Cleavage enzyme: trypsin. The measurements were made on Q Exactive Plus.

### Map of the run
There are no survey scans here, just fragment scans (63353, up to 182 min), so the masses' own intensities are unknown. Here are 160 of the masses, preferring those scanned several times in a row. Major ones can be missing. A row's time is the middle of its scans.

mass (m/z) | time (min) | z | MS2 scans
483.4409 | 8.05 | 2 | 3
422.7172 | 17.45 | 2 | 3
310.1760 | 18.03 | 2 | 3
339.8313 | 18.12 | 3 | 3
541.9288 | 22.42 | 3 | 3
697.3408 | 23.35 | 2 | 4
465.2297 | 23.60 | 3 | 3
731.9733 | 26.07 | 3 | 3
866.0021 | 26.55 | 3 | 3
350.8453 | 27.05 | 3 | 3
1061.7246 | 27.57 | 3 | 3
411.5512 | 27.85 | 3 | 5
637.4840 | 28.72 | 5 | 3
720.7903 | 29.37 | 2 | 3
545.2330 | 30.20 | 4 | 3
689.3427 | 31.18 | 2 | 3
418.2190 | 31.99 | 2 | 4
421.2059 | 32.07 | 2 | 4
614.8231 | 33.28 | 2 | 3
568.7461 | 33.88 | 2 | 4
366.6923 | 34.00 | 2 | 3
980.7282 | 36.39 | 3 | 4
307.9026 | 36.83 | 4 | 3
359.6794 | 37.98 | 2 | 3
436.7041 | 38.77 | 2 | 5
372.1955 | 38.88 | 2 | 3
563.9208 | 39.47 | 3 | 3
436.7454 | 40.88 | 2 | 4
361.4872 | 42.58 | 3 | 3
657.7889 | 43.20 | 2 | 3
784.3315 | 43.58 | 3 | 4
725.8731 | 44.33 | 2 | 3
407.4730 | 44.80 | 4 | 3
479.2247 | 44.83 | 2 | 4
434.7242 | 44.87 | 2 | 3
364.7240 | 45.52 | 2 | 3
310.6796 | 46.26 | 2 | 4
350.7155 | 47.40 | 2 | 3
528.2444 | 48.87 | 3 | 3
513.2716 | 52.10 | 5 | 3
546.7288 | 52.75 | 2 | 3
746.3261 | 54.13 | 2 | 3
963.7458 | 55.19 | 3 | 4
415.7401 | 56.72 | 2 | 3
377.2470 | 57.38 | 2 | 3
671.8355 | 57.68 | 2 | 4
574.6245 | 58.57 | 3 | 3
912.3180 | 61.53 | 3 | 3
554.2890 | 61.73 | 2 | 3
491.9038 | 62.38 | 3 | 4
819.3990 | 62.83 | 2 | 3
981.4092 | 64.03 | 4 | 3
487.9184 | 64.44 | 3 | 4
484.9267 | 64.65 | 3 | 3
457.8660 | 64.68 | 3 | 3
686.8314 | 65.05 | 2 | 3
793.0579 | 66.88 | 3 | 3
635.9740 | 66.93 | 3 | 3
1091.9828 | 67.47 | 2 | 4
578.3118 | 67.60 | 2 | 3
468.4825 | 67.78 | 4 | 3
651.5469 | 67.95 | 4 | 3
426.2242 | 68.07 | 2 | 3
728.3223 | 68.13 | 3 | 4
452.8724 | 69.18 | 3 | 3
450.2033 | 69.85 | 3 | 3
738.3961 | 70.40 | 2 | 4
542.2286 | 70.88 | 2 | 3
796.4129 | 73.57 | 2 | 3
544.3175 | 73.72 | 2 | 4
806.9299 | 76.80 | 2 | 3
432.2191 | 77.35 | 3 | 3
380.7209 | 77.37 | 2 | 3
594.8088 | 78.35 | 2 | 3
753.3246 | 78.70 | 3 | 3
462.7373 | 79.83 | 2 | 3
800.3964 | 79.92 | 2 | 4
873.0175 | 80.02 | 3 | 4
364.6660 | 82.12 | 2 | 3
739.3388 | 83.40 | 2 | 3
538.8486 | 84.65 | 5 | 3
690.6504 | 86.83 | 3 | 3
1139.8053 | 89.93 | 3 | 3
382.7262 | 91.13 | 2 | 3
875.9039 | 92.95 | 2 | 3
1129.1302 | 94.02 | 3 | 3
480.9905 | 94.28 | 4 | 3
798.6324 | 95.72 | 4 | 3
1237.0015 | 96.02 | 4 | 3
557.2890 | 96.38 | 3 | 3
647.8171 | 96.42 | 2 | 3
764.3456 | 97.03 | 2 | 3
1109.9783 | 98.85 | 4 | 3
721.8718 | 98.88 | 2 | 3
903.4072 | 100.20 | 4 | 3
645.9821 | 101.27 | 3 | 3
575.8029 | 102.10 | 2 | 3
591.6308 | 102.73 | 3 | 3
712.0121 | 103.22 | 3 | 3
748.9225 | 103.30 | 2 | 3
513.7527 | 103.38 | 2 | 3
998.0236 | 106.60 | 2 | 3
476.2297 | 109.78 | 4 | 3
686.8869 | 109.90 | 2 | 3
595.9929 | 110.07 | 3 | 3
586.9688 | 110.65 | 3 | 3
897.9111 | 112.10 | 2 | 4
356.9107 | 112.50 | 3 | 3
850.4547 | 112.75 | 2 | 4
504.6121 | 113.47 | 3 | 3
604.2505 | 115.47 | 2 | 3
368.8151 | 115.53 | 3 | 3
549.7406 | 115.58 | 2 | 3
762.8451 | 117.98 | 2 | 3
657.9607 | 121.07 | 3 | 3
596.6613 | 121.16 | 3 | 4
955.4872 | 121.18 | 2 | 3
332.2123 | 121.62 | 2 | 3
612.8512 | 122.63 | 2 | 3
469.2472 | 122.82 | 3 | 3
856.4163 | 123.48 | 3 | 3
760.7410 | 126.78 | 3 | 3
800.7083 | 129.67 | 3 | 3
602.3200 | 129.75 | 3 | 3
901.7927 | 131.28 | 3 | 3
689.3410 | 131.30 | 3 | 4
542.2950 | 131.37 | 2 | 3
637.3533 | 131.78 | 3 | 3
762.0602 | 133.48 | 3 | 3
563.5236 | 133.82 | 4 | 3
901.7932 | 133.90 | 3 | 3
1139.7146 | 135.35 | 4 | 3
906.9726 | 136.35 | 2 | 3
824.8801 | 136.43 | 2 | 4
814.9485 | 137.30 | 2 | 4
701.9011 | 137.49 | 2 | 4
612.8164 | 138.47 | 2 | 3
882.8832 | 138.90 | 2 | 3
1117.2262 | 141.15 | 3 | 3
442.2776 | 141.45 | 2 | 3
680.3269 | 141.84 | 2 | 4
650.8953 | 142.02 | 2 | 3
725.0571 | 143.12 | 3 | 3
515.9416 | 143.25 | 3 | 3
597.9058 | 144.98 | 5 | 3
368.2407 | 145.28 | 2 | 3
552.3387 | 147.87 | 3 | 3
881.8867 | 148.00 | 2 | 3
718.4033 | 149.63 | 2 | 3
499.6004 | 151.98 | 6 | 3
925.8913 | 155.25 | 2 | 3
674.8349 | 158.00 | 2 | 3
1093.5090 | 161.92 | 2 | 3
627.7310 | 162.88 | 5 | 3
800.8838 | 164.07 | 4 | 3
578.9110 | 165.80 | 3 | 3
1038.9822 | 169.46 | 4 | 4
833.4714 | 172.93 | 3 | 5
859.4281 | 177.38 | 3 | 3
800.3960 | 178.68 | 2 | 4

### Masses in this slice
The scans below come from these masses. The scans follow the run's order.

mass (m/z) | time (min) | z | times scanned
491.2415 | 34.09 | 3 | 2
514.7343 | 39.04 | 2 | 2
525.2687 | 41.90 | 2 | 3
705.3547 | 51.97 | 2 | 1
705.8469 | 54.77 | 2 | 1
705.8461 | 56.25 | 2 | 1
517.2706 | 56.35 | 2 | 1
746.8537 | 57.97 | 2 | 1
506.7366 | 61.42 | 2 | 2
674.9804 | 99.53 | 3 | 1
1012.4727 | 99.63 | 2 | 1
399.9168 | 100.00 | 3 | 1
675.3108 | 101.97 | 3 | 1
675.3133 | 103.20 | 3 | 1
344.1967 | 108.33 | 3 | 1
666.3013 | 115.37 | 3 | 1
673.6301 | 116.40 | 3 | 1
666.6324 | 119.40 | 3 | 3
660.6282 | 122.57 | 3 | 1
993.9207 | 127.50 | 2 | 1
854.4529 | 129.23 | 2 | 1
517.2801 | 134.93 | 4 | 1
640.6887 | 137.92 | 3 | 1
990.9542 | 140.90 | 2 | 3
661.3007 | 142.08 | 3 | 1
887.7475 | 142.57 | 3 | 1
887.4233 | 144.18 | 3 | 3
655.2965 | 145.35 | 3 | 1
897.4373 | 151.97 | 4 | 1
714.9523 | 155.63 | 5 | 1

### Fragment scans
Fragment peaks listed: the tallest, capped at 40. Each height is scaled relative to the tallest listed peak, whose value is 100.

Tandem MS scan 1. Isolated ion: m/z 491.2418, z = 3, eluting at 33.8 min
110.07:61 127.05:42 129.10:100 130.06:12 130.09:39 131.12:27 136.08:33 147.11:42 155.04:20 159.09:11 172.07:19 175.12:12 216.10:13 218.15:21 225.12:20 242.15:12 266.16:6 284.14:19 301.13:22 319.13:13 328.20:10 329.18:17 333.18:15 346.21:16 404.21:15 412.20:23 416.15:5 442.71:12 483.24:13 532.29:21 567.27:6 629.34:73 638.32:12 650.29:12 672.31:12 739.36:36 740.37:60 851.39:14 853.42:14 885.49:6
Proposed sequence: GNDYHKQPWQAK
Probability correct: 0.99
Peaks accounted for:
mz,ion
147.11,y1
218.15,y2
346.21,y3
532.29,y4
629.34,y5
885.49,y7
172.07,b2
129.10,y1-H2O
130.09,y1-NH3
328.20,y3-H2O
329.18,y3-NH3
740.37,y6-NH3
155.04,b2-NH3
266.16,internal HK
284.14,internal PW
301.13,internal YH
412.20,internal QPW
416.15,internal DYH
483.24,internal PWQA
110.07,imm(H)
136.08,imm(Y)
159.09,imm(W)

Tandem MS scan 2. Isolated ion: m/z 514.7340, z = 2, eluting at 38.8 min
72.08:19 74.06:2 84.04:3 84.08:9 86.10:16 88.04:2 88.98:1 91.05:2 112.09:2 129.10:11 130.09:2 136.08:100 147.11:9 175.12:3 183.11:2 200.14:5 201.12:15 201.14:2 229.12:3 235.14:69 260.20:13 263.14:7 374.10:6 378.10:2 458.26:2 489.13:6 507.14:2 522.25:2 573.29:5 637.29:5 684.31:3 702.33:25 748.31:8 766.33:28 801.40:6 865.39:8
Proposed sequence: YVEDM(ox)DLK
Probability correct: 0.99
Peaks accounted for:
mz,ion
147.11,y1
260.20,y2
522.25,y4
637.29,y5
766.33,y6
865.39,y7
263.14,b2
129.10,y1-H2O
130.09,y1-NH3
458.26,y4-CH4SO
573.29,y5-CH4SO
702.33,y6-CH4SO
748.31,y6-H2O
801.40,y7-CH4SO
235.14,a2
201.12,internal VE-CO
229.12,internal VE
378.10,internal DM(ox)D
507.14,internal EDM(ox)D
72.08,imm(V)
84.04,imm(E-H2O)
84.08,imm(K-NH3)
86.10,imm(L/I)
88.04,imm(D)
136.08,imm(Y)

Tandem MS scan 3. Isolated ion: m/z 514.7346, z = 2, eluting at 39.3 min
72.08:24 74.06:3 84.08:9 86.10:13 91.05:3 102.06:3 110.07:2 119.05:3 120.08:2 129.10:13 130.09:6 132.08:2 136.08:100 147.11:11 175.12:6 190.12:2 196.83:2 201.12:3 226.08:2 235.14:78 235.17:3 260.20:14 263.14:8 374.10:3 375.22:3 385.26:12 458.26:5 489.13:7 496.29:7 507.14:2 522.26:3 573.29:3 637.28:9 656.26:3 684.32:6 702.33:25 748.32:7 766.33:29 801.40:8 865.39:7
Same precursor as scan 2. Shared peaks include that scan's b2, y1, y2, y4, y5, y6 and y7.
Proposed sequence: YVEDM(ox)DLK
Probability correct: 0.99
Peaks accounted for:
mz,ion
147.11,y1
260.20,y2
375.22,y3
522.26,y4
637.28,y5
766.33,y6
865.39,y7
263.14,b2
129.10,y1-H2O
130.09,y1-NH3
458.26,y4-CH4SO
573.29,y5-CH4SO
702.33,y6-CH4SO
748.32,y6-H2O
801.40,y7-CH4SO
235.14,a2
507.14,internal EDM(ox)D
72.08,imm(V)
84.08,imm(K-NH3)
86.10,imm(L/I)
102.06,imm(E)
136.08,imm(Y)

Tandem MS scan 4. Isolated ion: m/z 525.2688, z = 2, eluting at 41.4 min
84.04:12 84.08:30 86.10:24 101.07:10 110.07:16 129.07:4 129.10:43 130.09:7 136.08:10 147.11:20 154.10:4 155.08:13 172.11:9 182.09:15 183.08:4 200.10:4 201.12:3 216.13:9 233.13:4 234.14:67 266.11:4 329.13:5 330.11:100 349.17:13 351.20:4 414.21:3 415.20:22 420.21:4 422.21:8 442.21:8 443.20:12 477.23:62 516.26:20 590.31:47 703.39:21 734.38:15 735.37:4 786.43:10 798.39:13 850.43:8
Proposed sequence: QAM(ox)ILGADSK
Probability correct: 0.99
Peaks accounted for:
mz,ion
147.11,y1
234.14,y2
349.17,y3
420.21,y4
477.23,y5
590.31,y6
703.39,y7
850.43,y8
200.10,b2
129.10,y1-H2O
130.09,y1-NH3
216.13,y2-H2O
786.43,y8-CH4SO
182.09,b2-H2O
183.08,b2-NH3
329.13,b3-H2O
330.11,b3-NH3
442.21,b4-H2O
443.20,b4-NH3
798.39,b8-H2O
101.07,a1
172.11,a2
516.26,prec-H2O++
129.07,internal GA
84.04,imm(Q-NH3)
84.08,imm(K-NH3)
86.10,imm(L/I)

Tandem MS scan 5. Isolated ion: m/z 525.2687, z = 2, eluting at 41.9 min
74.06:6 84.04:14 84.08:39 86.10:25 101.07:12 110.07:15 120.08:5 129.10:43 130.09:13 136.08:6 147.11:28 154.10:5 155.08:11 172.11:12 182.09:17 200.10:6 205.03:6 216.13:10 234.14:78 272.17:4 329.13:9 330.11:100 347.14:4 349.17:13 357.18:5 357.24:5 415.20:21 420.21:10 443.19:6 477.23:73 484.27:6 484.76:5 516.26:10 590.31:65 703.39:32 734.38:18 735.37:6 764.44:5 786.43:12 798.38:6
Same precursor as scan 4. Recurring here: scan 4's b2, y1, y2, y3, y4, y5, y6 and y7.
Proposed sequence: QAM(ox)ILGADSK
Probability correct: 0.99
Peaks accounted for:
mz,ion
147.11,y1
234.14,y2
349.17,y3
420.21,y4
477.23,y5
590.31,y6
703.39,y7
200.10,b2
347.14,b3
129.10,y1-H2O
130.09,y1-NH3
216.13,y2-H2O
786.43,y8-CH4SO
182.09,b2-H2O
329.13,b3-H2O
330.11,b3-NH3
443.19,b4-NH3
798.38,b8-H2O
101.07,a1
172.11,a2
516.26,prec-H2O++
357.18,internal LGAD
84.04,imm(Q-NH3)
84.08,imm(K-NH3)
86.10,imm(L/I)

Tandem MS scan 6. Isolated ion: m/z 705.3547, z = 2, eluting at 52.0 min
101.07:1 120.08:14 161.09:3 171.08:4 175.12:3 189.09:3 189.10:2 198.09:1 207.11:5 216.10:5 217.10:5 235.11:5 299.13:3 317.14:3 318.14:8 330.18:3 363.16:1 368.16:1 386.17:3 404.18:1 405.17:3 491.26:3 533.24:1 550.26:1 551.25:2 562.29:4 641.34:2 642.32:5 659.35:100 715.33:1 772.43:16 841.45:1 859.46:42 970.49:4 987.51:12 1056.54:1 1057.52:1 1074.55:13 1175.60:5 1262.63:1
Proposed sequence: FSTSQSLPASQTR
Probability correct: 0.99
Peaks accounted for:
mz,ion
175.12,y1
491.26,y4
562.29,y5
659.35,y6
330.18,y6++
772.43,y7
859.46,y8
987.51,y9
1074.55,y10
1175.60,y11
1262.63,y12
235.11,b2
551.25,b5
641.34,y6-H2O
642.32,y6-NH3
841.45,y8-H2O
970.49,y9-NH3
1056.54,y10-H2O
1057.52,y10-NH3
217.10,b2-H2O
318.14,b3-H2O
405.17,b4-H2O
533.24,b5-H2O
207.11,a2
161.09,internal ST-CO
171.08,internal ST-H2O
189.09,internal ST
198.09,internal SQ-H2O
216.10,internal SQ
299.13,internal TSQ-H2O
317.14,internal TSQ
404.18,internal STSQ
101.07,imm(Q)
120.08,imm(F)

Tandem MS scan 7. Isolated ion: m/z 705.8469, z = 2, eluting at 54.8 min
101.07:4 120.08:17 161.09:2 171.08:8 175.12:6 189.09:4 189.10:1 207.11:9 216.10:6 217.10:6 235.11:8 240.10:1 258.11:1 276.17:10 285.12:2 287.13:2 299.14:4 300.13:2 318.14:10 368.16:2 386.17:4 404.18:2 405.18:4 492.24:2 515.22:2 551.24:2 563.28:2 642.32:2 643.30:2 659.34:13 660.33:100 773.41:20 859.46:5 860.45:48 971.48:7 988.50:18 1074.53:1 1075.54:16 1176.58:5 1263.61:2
Compared with scan 6, this peptide measures about 0.98 Da heavier. Recurring here: that scan's b2, b5 and y1. Moved by the same mass: that scan's y4 to 492.24, y5 to 563.28, y6 to 660.33, y7 to 773.41, y8 to 860.45.
Proposed sequence: FSTSQSLPASQ(deam)TR
Probability correct: 0.98
Peaks accounted for:
mz,ion
175.12,y1
276.17,y2
492.24,y4
563.28,y5
660.33,y6
773.41,y7
860.45,y8
988.50,y9
1075.54,y10
1176.58,y11
1263.61,y12
235.11,b2
551.24,b5
642.32,y6-H2O
643.30,y6-NH3
971.48,y9-NH3
217.10,b2-H2O
318.14,b3-H2O
405.18,b4-H2O
207.11,a2
161.09,internal ST-CO
171.08,internal ST-H2O
189.09,internal ST
216.10,internal SQ
404.18,internal STSQ
101.07,imm(Q)
120.08,imm(F)

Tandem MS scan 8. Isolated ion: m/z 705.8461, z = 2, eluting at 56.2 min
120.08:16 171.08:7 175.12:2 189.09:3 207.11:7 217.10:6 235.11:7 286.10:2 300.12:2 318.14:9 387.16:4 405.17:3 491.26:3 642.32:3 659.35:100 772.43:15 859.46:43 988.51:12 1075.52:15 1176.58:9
Same precursor as scan 7. A modification may sit on another residue here, which would move the fragments between the two sites. Recurring here: that scan's b2, y1, y9 and y11.
Proposed sequence: FSTSQ(deam)SLPASQTR
Probability correct: 0.99
Peaks accounted for:
mz,ion
175.12,y1
491.26,y4
659.35,y6
772.43,y7
859.46,y8
988.51,y9
1176.58,y11
235.11,b2
642.32,y6-NH3
217.10,b2-H2O
318.14,b3-H2O
207.11,a2
171.08,internal ST-H2O
189.09,internal ST
120.08,imm(F)

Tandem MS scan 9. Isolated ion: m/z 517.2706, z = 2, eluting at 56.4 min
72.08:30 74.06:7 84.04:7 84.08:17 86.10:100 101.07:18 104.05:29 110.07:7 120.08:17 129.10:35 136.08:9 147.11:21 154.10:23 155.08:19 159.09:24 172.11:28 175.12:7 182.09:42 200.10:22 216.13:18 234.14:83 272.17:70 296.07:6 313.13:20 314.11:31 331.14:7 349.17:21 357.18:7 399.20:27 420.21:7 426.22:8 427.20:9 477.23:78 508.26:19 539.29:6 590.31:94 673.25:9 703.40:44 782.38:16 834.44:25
Relative to scan 5, the neutral mass is about 16.00 Da lighter. The peaks in common include that scan's b2, y1, y2, y3, y4, y5, y6 and y7. Shifted by that mass: that scan's b3 to 331.14.
Proposed sequence: QAMILGADSK
Probability correct: 0.99
Peaks accounted for:
mz,ion
147.11,y1
234.14,y2
349.17,y3
420.21,y4
477.23,y5
590.31,y6
703.40,y7
834.44,y8
200.10,b2
331.14,b3
129.10,y1-H2O
216.13,y2-H2O
182.09,b2-H2O
313.13,b3-H2O
314.11,b3-NH3
426.22,b4-H2O
427.20,b4-NH3
782.38,b8-H2O
101.07,a1
172.11,a2
508.26,prec-H2O++
357.18,internal LGAD
84.04,imm(Q-NH3)
84.08,imm(K-NH3)
86.10,imm(L/I)
104.05,imm(M)

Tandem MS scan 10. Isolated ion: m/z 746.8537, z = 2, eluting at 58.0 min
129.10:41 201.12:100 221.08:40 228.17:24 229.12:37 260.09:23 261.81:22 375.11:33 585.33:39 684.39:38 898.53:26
Proposed sequence: EVVKEVITSDDGSD
Probability correct: 0.90
Peaks accounted for:
mz,ion
221.08,y2
229.12,b2
585.33,b5
684.39,b6
898.53,b8
260.09,y3-H2O
375.11,y4-H2O
201.12,a2
228.17,internal VK

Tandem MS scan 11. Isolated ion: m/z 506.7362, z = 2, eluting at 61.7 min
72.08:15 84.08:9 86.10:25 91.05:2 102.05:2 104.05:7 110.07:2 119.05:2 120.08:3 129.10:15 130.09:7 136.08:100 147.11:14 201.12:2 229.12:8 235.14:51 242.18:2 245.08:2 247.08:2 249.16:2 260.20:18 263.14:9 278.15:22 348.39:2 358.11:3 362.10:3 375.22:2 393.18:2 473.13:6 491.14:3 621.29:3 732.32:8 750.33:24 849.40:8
Compared with scan 2, this peptide measures about 16.00 Da lighter. The peaks in common include that scan's b2, y1 and y2. Shifted by that mass: that scan's y5 to 621.29, y6 to 750.33, y7 to 849.40.
Proposed sequence: YVEDMDLK
Probability correct: 0.99
Peaks accounted for:
mz,ion
147.11,y1
260.20,y2
375.22,y3
621.29,y5
750.33,y6
849.40,y7
263.14,b2
129.10,y1-H2O
130.09,y1-NH3
242.18,y2-H2O
732.32,y6-H2O
235.14,a2
201.12,internal VE-CO
229.12,internal VE
245.08,internal ED
247.08,internal DM
362.10,internal DMD
491.14,internal EDMD
72.08,imm(V)
84.08,imm(K-NH3)
86.10,imm(L/I)
102.05,imm(E)
104.05,imm(M)
136.08,imm(Y)

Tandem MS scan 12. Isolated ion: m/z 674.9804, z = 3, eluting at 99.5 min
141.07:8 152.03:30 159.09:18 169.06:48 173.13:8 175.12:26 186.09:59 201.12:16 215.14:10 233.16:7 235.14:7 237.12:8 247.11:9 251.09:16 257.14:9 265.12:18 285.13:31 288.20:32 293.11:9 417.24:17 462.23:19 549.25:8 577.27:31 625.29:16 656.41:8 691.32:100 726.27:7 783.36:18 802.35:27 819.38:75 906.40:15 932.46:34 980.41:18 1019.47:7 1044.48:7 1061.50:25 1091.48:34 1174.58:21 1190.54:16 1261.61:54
Proposed sequence: GQYEFHSLEIQNC(cam)ELR
Probability correct: 0.99
Peaks accounted for:
mz,ion
175.12,y1
288.20,y2
417.24,y3
577.27,y4
691.32,y5
819.38,y6
932.46,y7
1061.50,y8
1174.58,y9
1261.61,y10
186.09,b2
1091.48,b9
802.35,y6-NH3
1044.48,y8-NH3
169.06,b2-NH3
173.13,internal SL-CO
201.12,internal SL
257.14,internal FH-CO
265.12,internal YE-CO
285.13,internal FH
293.11,internal YE

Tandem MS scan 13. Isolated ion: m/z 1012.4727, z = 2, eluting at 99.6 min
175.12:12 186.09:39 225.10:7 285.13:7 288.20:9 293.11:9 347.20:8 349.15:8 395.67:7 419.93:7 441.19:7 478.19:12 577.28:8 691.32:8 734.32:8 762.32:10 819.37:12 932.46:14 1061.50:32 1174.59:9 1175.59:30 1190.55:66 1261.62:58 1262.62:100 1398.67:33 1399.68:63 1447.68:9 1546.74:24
Proposed sequence: GQYEFHSLEIQNC(cam)ELR picked at isotope +1
Probability correct: 0.99
Peaks accounted for:
mz,ion
175.12,y1
288.20,y2
577.28,y4
691.32,y5
819.37,y6
932.46,y7
1061.50,y8
1174.59,y9
1261.62,y10
1398.67,y11
186.09,b2
349.15,b3
478.19,b4
762.32,b6
734.32,a6
225.10,internal HS
285.13,internal FH
293.11,internal YE
1175.59,y9 isotope
1262.62,y10 isotope
1399.68,y11 isotope

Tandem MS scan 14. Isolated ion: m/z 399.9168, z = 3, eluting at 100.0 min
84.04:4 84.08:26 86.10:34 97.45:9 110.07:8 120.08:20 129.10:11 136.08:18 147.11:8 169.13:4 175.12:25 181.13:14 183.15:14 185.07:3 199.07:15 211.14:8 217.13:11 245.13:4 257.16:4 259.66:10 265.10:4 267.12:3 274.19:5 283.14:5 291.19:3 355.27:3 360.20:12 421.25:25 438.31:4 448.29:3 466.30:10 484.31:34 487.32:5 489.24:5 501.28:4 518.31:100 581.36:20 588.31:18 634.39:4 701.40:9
Proposed sequence: KLLEPVPFVR
Probability correct: 0.99
Peaks accounted for:
mz,ion
175.12,y1
274.19,y2
421.25,y3
518.31,y4
259.66,y4++
355.27,b3
484.31,b4
581.36,b5
291.19,b5++
257.16,y2-NH3
501.28,y4-NH3
169.13,b3-H2O++
466.30,b4-H2O
217.13,internal PF-CO
245.13,internal PF
84.04,imm(E-H2O)
84.08,imm(K-NH3)
86.10,imm(L/I)
120.08,imm(F)

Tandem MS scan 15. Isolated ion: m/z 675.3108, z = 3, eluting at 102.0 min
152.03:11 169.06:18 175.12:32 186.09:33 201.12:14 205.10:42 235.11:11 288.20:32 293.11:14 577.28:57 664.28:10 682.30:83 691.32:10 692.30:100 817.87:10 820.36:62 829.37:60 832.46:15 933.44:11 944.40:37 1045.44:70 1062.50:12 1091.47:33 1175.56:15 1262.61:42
Relative to scan 12, this peptide measures about 0.99 Da heavier. The peaks in common include scan 12's b2, b9, y1, y2 and y4. Shifted by that mass: that scan's y5 to 692.30, y6 to 820.36, y7 to 933.44, y8 to 1062.50, y9 to 1175.56.
Proposed sequence: GQYEFHSLEIQN(deam)C(cam)ELR
Probability correct: 0.98
Peaks accounted for:
mz,ion
175.12,y1
288.20,y2
577.28,y4
692.30,y5
820.36,y6
933.44,y7
1062.50,y8
1175.56,y9
1262.61,y10
186.09,b2
1091.47,b9
691.32,y11-H2O++
169.06,b2-NH3
201.12,internal SL
293.11,internal YE

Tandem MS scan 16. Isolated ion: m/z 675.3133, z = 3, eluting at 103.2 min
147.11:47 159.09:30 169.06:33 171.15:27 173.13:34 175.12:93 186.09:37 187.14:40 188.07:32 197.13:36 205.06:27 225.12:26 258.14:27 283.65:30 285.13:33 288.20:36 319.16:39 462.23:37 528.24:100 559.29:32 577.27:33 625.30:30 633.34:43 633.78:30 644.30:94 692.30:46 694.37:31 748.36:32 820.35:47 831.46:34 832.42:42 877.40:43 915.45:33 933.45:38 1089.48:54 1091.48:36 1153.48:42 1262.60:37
Same precursor as scan 15. The peaks in common include that scan's b9, y1, y2, y4, y5, y6, y7 and y10.
Proposed sequence: GQYEFHSLEIQN(deam)C(cam)ELR
Probability correct: 0.98
Peaks accounted for:
mz,ion
175.12,y1
288.20,y2
577.27,y4
692.30,y5
820.35,y6
933.45,y7
1262.60,y10
186.09,b2
1091.48,b9
915.45,y7-H2O
169.06,b2-NH3

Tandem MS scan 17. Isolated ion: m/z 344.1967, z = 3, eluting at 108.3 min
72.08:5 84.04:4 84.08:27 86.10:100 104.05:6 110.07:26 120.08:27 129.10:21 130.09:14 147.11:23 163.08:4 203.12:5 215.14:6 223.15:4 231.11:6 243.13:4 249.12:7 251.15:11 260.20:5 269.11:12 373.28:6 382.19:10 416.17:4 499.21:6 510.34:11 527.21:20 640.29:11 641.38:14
Proposed sequence: LEFMHILK
Probability correct: 0.99
Peaks accounted for:
mz,ion
147.11,y1
260.20,y2
373.28,y3
510.34,y4
641.38,y5
243.13,b2
129.10,y1-H2O
130.09,y1-NH3
640.29,b5-H2O
215.14,a2
223.15,internal HI-CO
251.15,internal HI
269.11,internal MH
382.19,internal MHI
416.17,internal FMH
84.04,imm(E-H2O)
84.08,imm(K-NH3)
86.10,imm(L/I)
104.05,imm(M)
110.07,imm(H)
120.08,imm(F)

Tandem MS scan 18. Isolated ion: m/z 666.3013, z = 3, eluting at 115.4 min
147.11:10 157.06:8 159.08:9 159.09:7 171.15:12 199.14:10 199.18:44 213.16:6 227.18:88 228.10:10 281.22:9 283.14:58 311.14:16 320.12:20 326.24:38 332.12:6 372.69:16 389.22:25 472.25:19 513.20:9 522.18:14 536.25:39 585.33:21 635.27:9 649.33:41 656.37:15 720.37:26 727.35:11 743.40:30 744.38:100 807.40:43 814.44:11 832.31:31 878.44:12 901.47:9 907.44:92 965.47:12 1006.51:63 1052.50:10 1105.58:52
Proposed sequence: YFDSFGDLSSASAIM(ox)GNAK
Probability correct: 0.99
Peaks accounted for:
mz,ion
147.11,y1
389.22,y4
536.25,y5
649.33,y6
720.37,y7
807.40,y8
878.44,y9
965.47,y10
1052.50,y11
311.14,b2
513.20,b4
832.31,b7
472.25,y5-CH4SO
585.33,y6-CH4SO
656.37,y7-CH4SO
743.40,y8-CH4SO
814.44,y9-CH4SO
901.47,y10-CH4SO
283.14,a2
320.12,internal FGD

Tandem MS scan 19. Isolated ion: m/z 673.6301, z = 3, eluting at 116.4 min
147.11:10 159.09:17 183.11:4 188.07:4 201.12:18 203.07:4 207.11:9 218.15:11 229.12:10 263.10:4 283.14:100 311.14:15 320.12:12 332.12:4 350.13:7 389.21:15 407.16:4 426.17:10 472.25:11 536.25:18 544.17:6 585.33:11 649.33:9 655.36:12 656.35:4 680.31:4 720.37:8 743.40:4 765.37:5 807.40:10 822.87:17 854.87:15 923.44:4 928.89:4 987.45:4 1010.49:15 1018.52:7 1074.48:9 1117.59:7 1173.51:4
Proposed sequence: none found

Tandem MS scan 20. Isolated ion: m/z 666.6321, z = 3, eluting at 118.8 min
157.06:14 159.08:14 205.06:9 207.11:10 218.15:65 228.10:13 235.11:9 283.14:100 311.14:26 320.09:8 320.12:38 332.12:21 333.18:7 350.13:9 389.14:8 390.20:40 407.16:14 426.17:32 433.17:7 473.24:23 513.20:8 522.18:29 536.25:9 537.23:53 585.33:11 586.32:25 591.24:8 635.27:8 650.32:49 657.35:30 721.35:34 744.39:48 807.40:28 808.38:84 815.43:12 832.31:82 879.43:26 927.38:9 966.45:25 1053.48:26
Compared with scan 18, this peptide measures about 0.99 Da heavier. The peaks in common include scan 18's b2, b4 and b7. Moved by the same mass: scan 18's y5 to 537.23, y6 to 650.32, y7 to 721.35, y8 to 808.38, y9 to 879.43.
Proposed sequence: YFDSFGDLSSASAIM(ox)GN(deam)AK
Probability correct: 0.99
Peaks accounted for:
mz,ion
218.15,y2
333.18,y3
390.20,y4
537.23,y5
650.32,y6
721.35,y7
808.38,y8
879.43,y9
966.45,y10
1053.48,y11
311.14,b2
426.17,b3
513.20,b4
832.31,b7
473.24,y5-CH4SO
586.32,y6-CH4SO
657.35,y7-CH4SO
744.39,y8-CH4SO
815.43,y9-CH4SO
927.38,b8-H2O
283.14,a2
159.08,internal SA
205.06,internal M(ox)G
207.11,internal SF-CO
235.11,internal SF
320.09,internal M(ox)GN(deam)
320.12,internal FGD
332.12,internal FDS-H2O
350.13,internal FDS
407.16,internal DSFG

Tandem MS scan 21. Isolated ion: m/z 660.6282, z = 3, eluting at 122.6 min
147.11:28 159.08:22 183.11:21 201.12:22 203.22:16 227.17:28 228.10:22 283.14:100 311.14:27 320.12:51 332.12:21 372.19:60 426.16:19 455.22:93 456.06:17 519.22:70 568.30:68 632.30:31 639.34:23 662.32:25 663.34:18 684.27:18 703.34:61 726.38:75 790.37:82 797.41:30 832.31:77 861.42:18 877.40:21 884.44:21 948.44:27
Against scan 18, the neutral mass is about 17.02 Da lighter. Recurring here: that scan's b2, b7 and y1. Shifted by that mass: that scan's y4 to 372.19, y5 to 519.22, y7 to 703.34, y8 to 790.37, y9 to 861.42.
Proposed sequence: YFDSFGDLSSASAIM(ox)GN(-nh3)AK
Probability correct: 0.65
Other contenders: none of these (0.35)
Peaks accounted for:
mz,ion
147.11,y1
372.19,y4
519.22,y5
632.30,y6
703.34,y7
790.37,y8
861.42,y9
948.44,y10
311.14,b2
426.16,b3
832.31,b7
201.12,y2-NH3
455.22,y5-CH4SO
568.30,y6-CH4SO
639.34,y7-CH4SO
726.38,y8-CH4SO
797.41,y9-CH4SO
884.44,y10-CH4SO
283.14,a2
159.08,internal SA
320.12,internal FGD

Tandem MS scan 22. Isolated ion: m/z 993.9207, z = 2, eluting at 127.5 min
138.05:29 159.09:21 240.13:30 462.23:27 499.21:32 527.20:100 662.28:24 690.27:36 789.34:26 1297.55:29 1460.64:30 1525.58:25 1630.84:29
Proposed sequence: C(pyrocam)VFHYVENGDSAYWEK
Probability correct: 0.35
Other contenders: none of these (0.65)
Peaks accounted for:
mz,ion
462.23,y3
1297.55,y11
1460.64,y12
527.20,b4
690.27,b5
789.34,b6
1525.58,b13
499.21,a4
662.28,a5
159.09,imm(W)

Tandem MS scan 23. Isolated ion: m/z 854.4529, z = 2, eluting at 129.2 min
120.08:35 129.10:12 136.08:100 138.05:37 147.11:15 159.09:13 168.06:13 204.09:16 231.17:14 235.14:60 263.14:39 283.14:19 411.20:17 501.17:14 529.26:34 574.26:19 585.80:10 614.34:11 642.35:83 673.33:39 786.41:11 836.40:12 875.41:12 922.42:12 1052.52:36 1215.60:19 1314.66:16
Proposed sequence: unidentified

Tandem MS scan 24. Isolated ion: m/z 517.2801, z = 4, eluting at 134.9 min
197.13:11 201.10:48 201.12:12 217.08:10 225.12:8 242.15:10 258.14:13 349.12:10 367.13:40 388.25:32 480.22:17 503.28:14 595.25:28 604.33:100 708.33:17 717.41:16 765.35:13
Proposed sequence: DNHIDIGKELNVLTDLQK picked at isotope +1
Probability correct: 0.99
Peaks accounted for:
mz,ion
388.25,y3
503.28,y4
604.33,y5
717.41,y6
367.13,b3
480.22,b4
595.25,b5
708.33,b6
765.35,b7
258.14,y2-NH3
349.12,b3-H2O
217.08,internal TD
242.15,internal LQ

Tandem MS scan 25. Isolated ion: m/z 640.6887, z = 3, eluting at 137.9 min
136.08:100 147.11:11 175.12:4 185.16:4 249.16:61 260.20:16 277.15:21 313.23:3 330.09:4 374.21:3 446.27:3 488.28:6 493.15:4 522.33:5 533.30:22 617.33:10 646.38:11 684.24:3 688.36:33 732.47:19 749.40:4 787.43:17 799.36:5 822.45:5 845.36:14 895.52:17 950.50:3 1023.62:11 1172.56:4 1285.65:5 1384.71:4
Proposed sequence: IYIGSSFEKYPLYVLK
Probability correct: 0.99
Peaks accounted for:
mz,ion
147.11,y1
260.20,y2
522.33,y4
732.47,y6
895.52,y7
1023.62,y8
822.45,y14++
277.15,b2
1285.65,b11
249.16,a2
374.21,internal YPL
136.08,imm(Y)

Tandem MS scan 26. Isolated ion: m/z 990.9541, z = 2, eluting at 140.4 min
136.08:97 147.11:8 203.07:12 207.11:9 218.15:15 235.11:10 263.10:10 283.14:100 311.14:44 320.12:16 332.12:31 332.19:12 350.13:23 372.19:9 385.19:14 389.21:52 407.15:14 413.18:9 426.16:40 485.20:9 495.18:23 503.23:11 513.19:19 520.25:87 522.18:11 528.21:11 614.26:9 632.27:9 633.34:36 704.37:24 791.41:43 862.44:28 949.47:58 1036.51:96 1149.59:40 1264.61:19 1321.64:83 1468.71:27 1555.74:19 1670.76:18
Compared with scan 18, this peptide measures about 15.99 Da lighter. Shared peaks include that scan's b2, b4, y1 and y4. Shifted by that mass: that scan's y5 to 520.25, y6 to 633.34, y7 to 704.37, y8 to 791.41, y9 to 862.44.
Proposed sequence: YFDSFGDLSSASAIMGNAK
Probability correct: 0.99
Peaks accounted for:
mz,ion
147.11,y1
218.15,y2
332.19,y3
389.21,y4
520.25,y5
633.34,y6
704.37,y7
791.41,y8
862.44,y9
949.47,y10
1036.51,y11
1149.59,y12
1264.61,y13
1321.64,y14
1468.71,y15
1555.74,y16
1670.76,y17
311.14,b2
426.16,b3
513.19,b4
372.19,y4-NH3
503.23,y5-NH3
495.18,b4-H2O
283.14,a2
485.20,a4
203.07,internal DS
207.11,internal SF-CO
235.11,internal SF
263.10,internal FD
320.12,internal FGD
332.12,internal FDS-H2O
350.13,internal FDS
407.15,internal DSFG
136.08,imm(Y)

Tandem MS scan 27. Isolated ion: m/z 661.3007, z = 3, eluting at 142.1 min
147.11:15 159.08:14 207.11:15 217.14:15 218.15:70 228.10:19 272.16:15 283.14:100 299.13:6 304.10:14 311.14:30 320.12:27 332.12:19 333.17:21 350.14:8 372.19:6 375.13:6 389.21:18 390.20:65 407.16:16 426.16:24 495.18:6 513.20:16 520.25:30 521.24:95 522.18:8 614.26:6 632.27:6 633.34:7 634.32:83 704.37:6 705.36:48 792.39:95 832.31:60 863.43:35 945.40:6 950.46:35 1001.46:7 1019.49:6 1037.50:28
Compared with scan 26, this peptide measures about 0.99 Da heavier. The peaks in common include scan 26's b2, b3, b4, y1 and y2. Moved by the same mass: scan 26's y3 to 333.17, y4 to 390.20, y5 to 521.24, y6 to 634.32, y7 to 705.36.
Proposed sequence: YFDSFGDLSSASAIMGN(deam)AK
Probability correct: 0.99
Peaks accounted for:
mz,ion
147.11,y1
218.15,y2
333.17,y3
390.20,y4
521.24,y5
634.32,y6
705.36,y7
792.39,y8
863.43,y9
950.46,y10
1037.50,y11
311.14,b2
426.16,b3
513.20,b4
832.31,b7
945.40,b8
372.19,y4-H2O
1019.49,y11-H2O
495.18,b4-H2O
283.14,a2
159.08,internal SA
272.16,internal SAI
304.10,internal MGN(deam)
320.12,internal FGD
332.12,internal FDS-H2O
350.14,internal FDS
375.13,internal MGN(deam)A
407.16,internal DSFG

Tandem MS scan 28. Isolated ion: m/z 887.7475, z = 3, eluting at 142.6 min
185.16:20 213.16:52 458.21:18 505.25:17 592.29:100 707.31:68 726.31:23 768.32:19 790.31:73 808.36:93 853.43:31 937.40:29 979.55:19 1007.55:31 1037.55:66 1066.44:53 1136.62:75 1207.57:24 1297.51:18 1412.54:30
Proposed sequence: DWRPALNLAVLDC(cam)AEETN(deam)SAVC(cam)R
Probability correct: 0.99
Peaks accounted for:
mz,ion
505.25,y4
592.29,y5
707.31,y6
808.36,y7
937.40,y8
1066.44,y9
1297.51,y11
1412.54,y12
458.21,b3
853.43,b7
1037.55,b9
1136.62,b10
185.16,internal VL-CO
213.16,internal VL

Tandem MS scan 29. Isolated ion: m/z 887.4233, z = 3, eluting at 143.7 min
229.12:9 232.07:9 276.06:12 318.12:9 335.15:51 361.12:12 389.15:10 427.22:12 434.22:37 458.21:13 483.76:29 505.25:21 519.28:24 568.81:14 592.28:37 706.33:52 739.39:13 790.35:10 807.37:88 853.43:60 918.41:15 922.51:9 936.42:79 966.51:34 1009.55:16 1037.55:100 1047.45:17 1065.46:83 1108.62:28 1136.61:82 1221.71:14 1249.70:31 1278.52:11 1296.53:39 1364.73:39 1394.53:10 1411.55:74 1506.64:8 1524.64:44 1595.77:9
Relative to scan 28, this peptide measures about 0.97 Da lighter. Shared peaks include scan 28's b3, b7, b9, b10, y4 and y5. Moved by the same mass: that scan's y6 to 706.33, y7 to 807.37, y8 to 936.42, y9 to 1065.46, y11 to 1296.53.
Proposed sequence: DWRPALNLAVLDC(cam)AEETNSAVC(cam)R
Probability correct: 0.99
Peaks accounted for:
mz,ion
335.15,y2
434.22,y3
505.25,y4
592.28,y5
706.33,y6
807.37,y7
936.42,y8
1065.46,y9
1296.53,y11
1411.55,y12
1524.64,y13
458.21,b3
739.39,b6
853.43,b7
427.22,b7++
966.51,b8
483.76,b8++
1037.55,b9
519.28,b9++
1136.61,b10
568.81,b10++
1249.70,b11
1364.73,b12
318.12,y2-NH3
790.35,y7-NH3
918.41,y8-H2O
1047.45,y9-H2O
1278.52,y11-H2O
1394.53,y12-NH3
1009.55,a9
1108.62,a10
1221.71,a11
229.12,internal LD
232.07,internal C(cam)A
276.06,internal DC(cam)
361.12,internal C(cam)AE
389.15,internal LDC(cam)

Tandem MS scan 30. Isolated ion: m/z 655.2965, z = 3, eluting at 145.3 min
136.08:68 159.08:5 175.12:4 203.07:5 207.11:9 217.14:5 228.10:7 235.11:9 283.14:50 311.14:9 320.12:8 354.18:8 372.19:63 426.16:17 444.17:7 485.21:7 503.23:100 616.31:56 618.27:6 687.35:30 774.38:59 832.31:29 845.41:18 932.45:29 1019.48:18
Compared with scan 26, this peptide measures about 17.03 Da lighter. Shared peaks include scan 26's b2 and b3. Shifted by that mass: that scan's y4 to 372.19, y5 to 503.23, y6 to 616.31, y7 to 687.35, y8 to 774.38.
Proposed sequence: YFDSFGDLSSASAIMGN(-nh3)AK
Probability correct: 0.70
Other contenders: none of these (0.30)
Peaks accounted for:
mz,ion
372.19,y4
503.23,y5
616.31,y6
687.35,y7
774.38,y8
845.41,y9
932.45,y10
1019.48,y11
311.14,b2
426.16,b3
832.31,b7
354.18,y4-H2O
283.14,a2
159.08,internal SA
203.07,internal DS
207.11,internal SF-CO
235.11,internal SF
320.12,internal FGD
136.08,imm(Y)

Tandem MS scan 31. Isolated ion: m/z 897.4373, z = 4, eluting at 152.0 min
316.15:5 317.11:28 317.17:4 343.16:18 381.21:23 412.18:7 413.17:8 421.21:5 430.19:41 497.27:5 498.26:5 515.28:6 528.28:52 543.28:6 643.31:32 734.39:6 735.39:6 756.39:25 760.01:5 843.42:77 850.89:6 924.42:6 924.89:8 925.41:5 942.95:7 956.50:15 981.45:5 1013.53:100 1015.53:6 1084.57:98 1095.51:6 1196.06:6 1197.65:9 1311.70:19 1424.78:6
Proposed sequence: LSNDLM(ox)GSYAEM(ox)KLDHTHSLNIAGLSLDFFSK
Probability correct: 0.90
Peaks accounted for:
mz,ion
381.21,y3
528.28,y4
643.31,y5
756.39,y6
843.42,y7
956.50,y8
1013.53,y9
1084.57,y10
1197.65,y11
1311.70,y12
1424.78,y13
430.19,b4
543.28,b5
850.89,b15++
498.26,y9-H2O++
412.18,b4-H2O
413.17,b4-NH3
515.28,a5
316.15,internal SLD
317.11,internal SND
343.16,internal NDL

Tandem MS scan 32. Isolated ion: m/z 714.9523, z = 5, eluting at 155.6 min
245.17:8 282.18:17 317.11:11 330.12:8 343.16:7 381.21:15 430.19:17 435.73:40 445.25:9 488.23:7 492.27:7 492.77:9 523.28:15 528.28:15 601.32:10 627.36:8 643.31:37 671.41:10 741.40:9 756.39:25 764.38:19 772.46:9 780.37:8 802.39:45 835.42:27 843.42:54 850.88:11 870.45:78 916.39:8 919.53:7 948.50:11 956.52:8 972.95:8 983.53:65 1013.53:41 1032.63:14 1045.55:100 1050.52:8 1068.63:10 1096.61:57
Proposed sequence: LSNDLM(ox)GSYAEMKLDHTHSLNIAGLSLDFFSK
Probability correct: 0.45
Other contenders: LSNDLMGSYAEM(ox)KLDHTHSLNIAGLSLDFFSK (0.45)
The site of the modification is ambiguous.
Peaks accounted for, taking the likeliest candidate:
mz,ion
381.21,y3
528.28,y4
643.31,y5
756.39,y6
843.42,y7
1013.53,y9
430.19,b4
317.11,internal SND
343.16,internal NDL

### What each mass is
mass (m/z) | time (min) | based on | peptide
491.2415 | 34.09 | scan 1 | GNDYHKQPWQAK
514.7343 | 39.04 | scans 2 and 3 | YVEDM(ox)DLK
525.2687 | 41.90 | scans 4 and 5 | QAM(ox)ILGADSK
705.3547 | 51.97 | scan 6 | FSTSQSLPASQTR
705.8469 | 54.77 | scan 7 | FSTSQSLPASQ(deam)TR
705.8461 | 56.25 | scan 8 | FSTSQ(deam)SLPASQTR
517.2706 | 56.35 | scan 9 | QAMILGADSK
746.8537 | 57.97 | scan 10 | EVVKEVITSDDGSD
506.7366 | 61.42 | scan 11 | YVEDMDLK
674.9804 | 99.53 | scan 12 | GQYEFHSLEIQNC(cam)ELR
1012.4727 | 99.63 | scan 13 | GQYEFHSLEIQNC(cam)ELR picked at isotope +1
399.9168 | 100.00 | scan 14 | KLLEPVPFVR
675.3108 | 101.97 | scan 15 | GQYEFHSLEIQN(deam)C(cam)ELR
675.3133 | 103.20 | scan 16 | GQYEFHSLEIQN(deam)C(cam)ELR
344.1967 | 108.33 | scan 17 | LEFMHILK
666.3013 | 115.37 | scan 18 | YFDSFGDLSSASAIM(ox)GNAK
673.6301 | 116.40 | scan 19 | not assigned
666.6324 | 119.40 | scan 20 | YFDSFGDLSSASAIM(ox)GN(deam)AK
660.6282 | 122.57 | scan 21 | YFDSFGDLSSASAIM(ox)GN(-nh3)AK (uncertain)
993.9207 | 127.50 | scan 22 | C(pyrocam)VFHYVENGDSAYWEK (only a guess)
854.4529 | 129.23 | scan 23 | not assigned
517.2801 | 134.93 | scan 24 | DNHIDIGKELNVLTDLQK picked at isotope +1
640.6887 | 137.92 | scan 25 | IYIGSSFEKYPLYVLK
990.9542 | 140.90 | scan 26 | YFDSFGDLSSASAIMGNAK
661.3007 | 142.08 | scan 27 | YFDSFGDLSSASAIMGN(deam)AK
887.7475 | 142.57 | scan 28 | DWRPALNLAVLDC(cam)AEETN(deam)SAVC(cam)R
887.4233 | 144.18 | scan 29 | DWRPALNLAVLDC(cam)AEETNSAVC(cam)R
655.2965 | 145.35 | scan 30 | YFDSFGDLSSASAIMGN(-nh3)AK (uncertain)
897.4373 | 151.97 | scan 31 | LSNDLM(ox)GSYAEM(ox)KLDHTHSLNIAGLSLDFFSK
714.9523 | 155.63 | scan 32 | LSNDLM(ox)GSYAEMKLDHTHSLNIAGLSLDFFSK (site uncertain)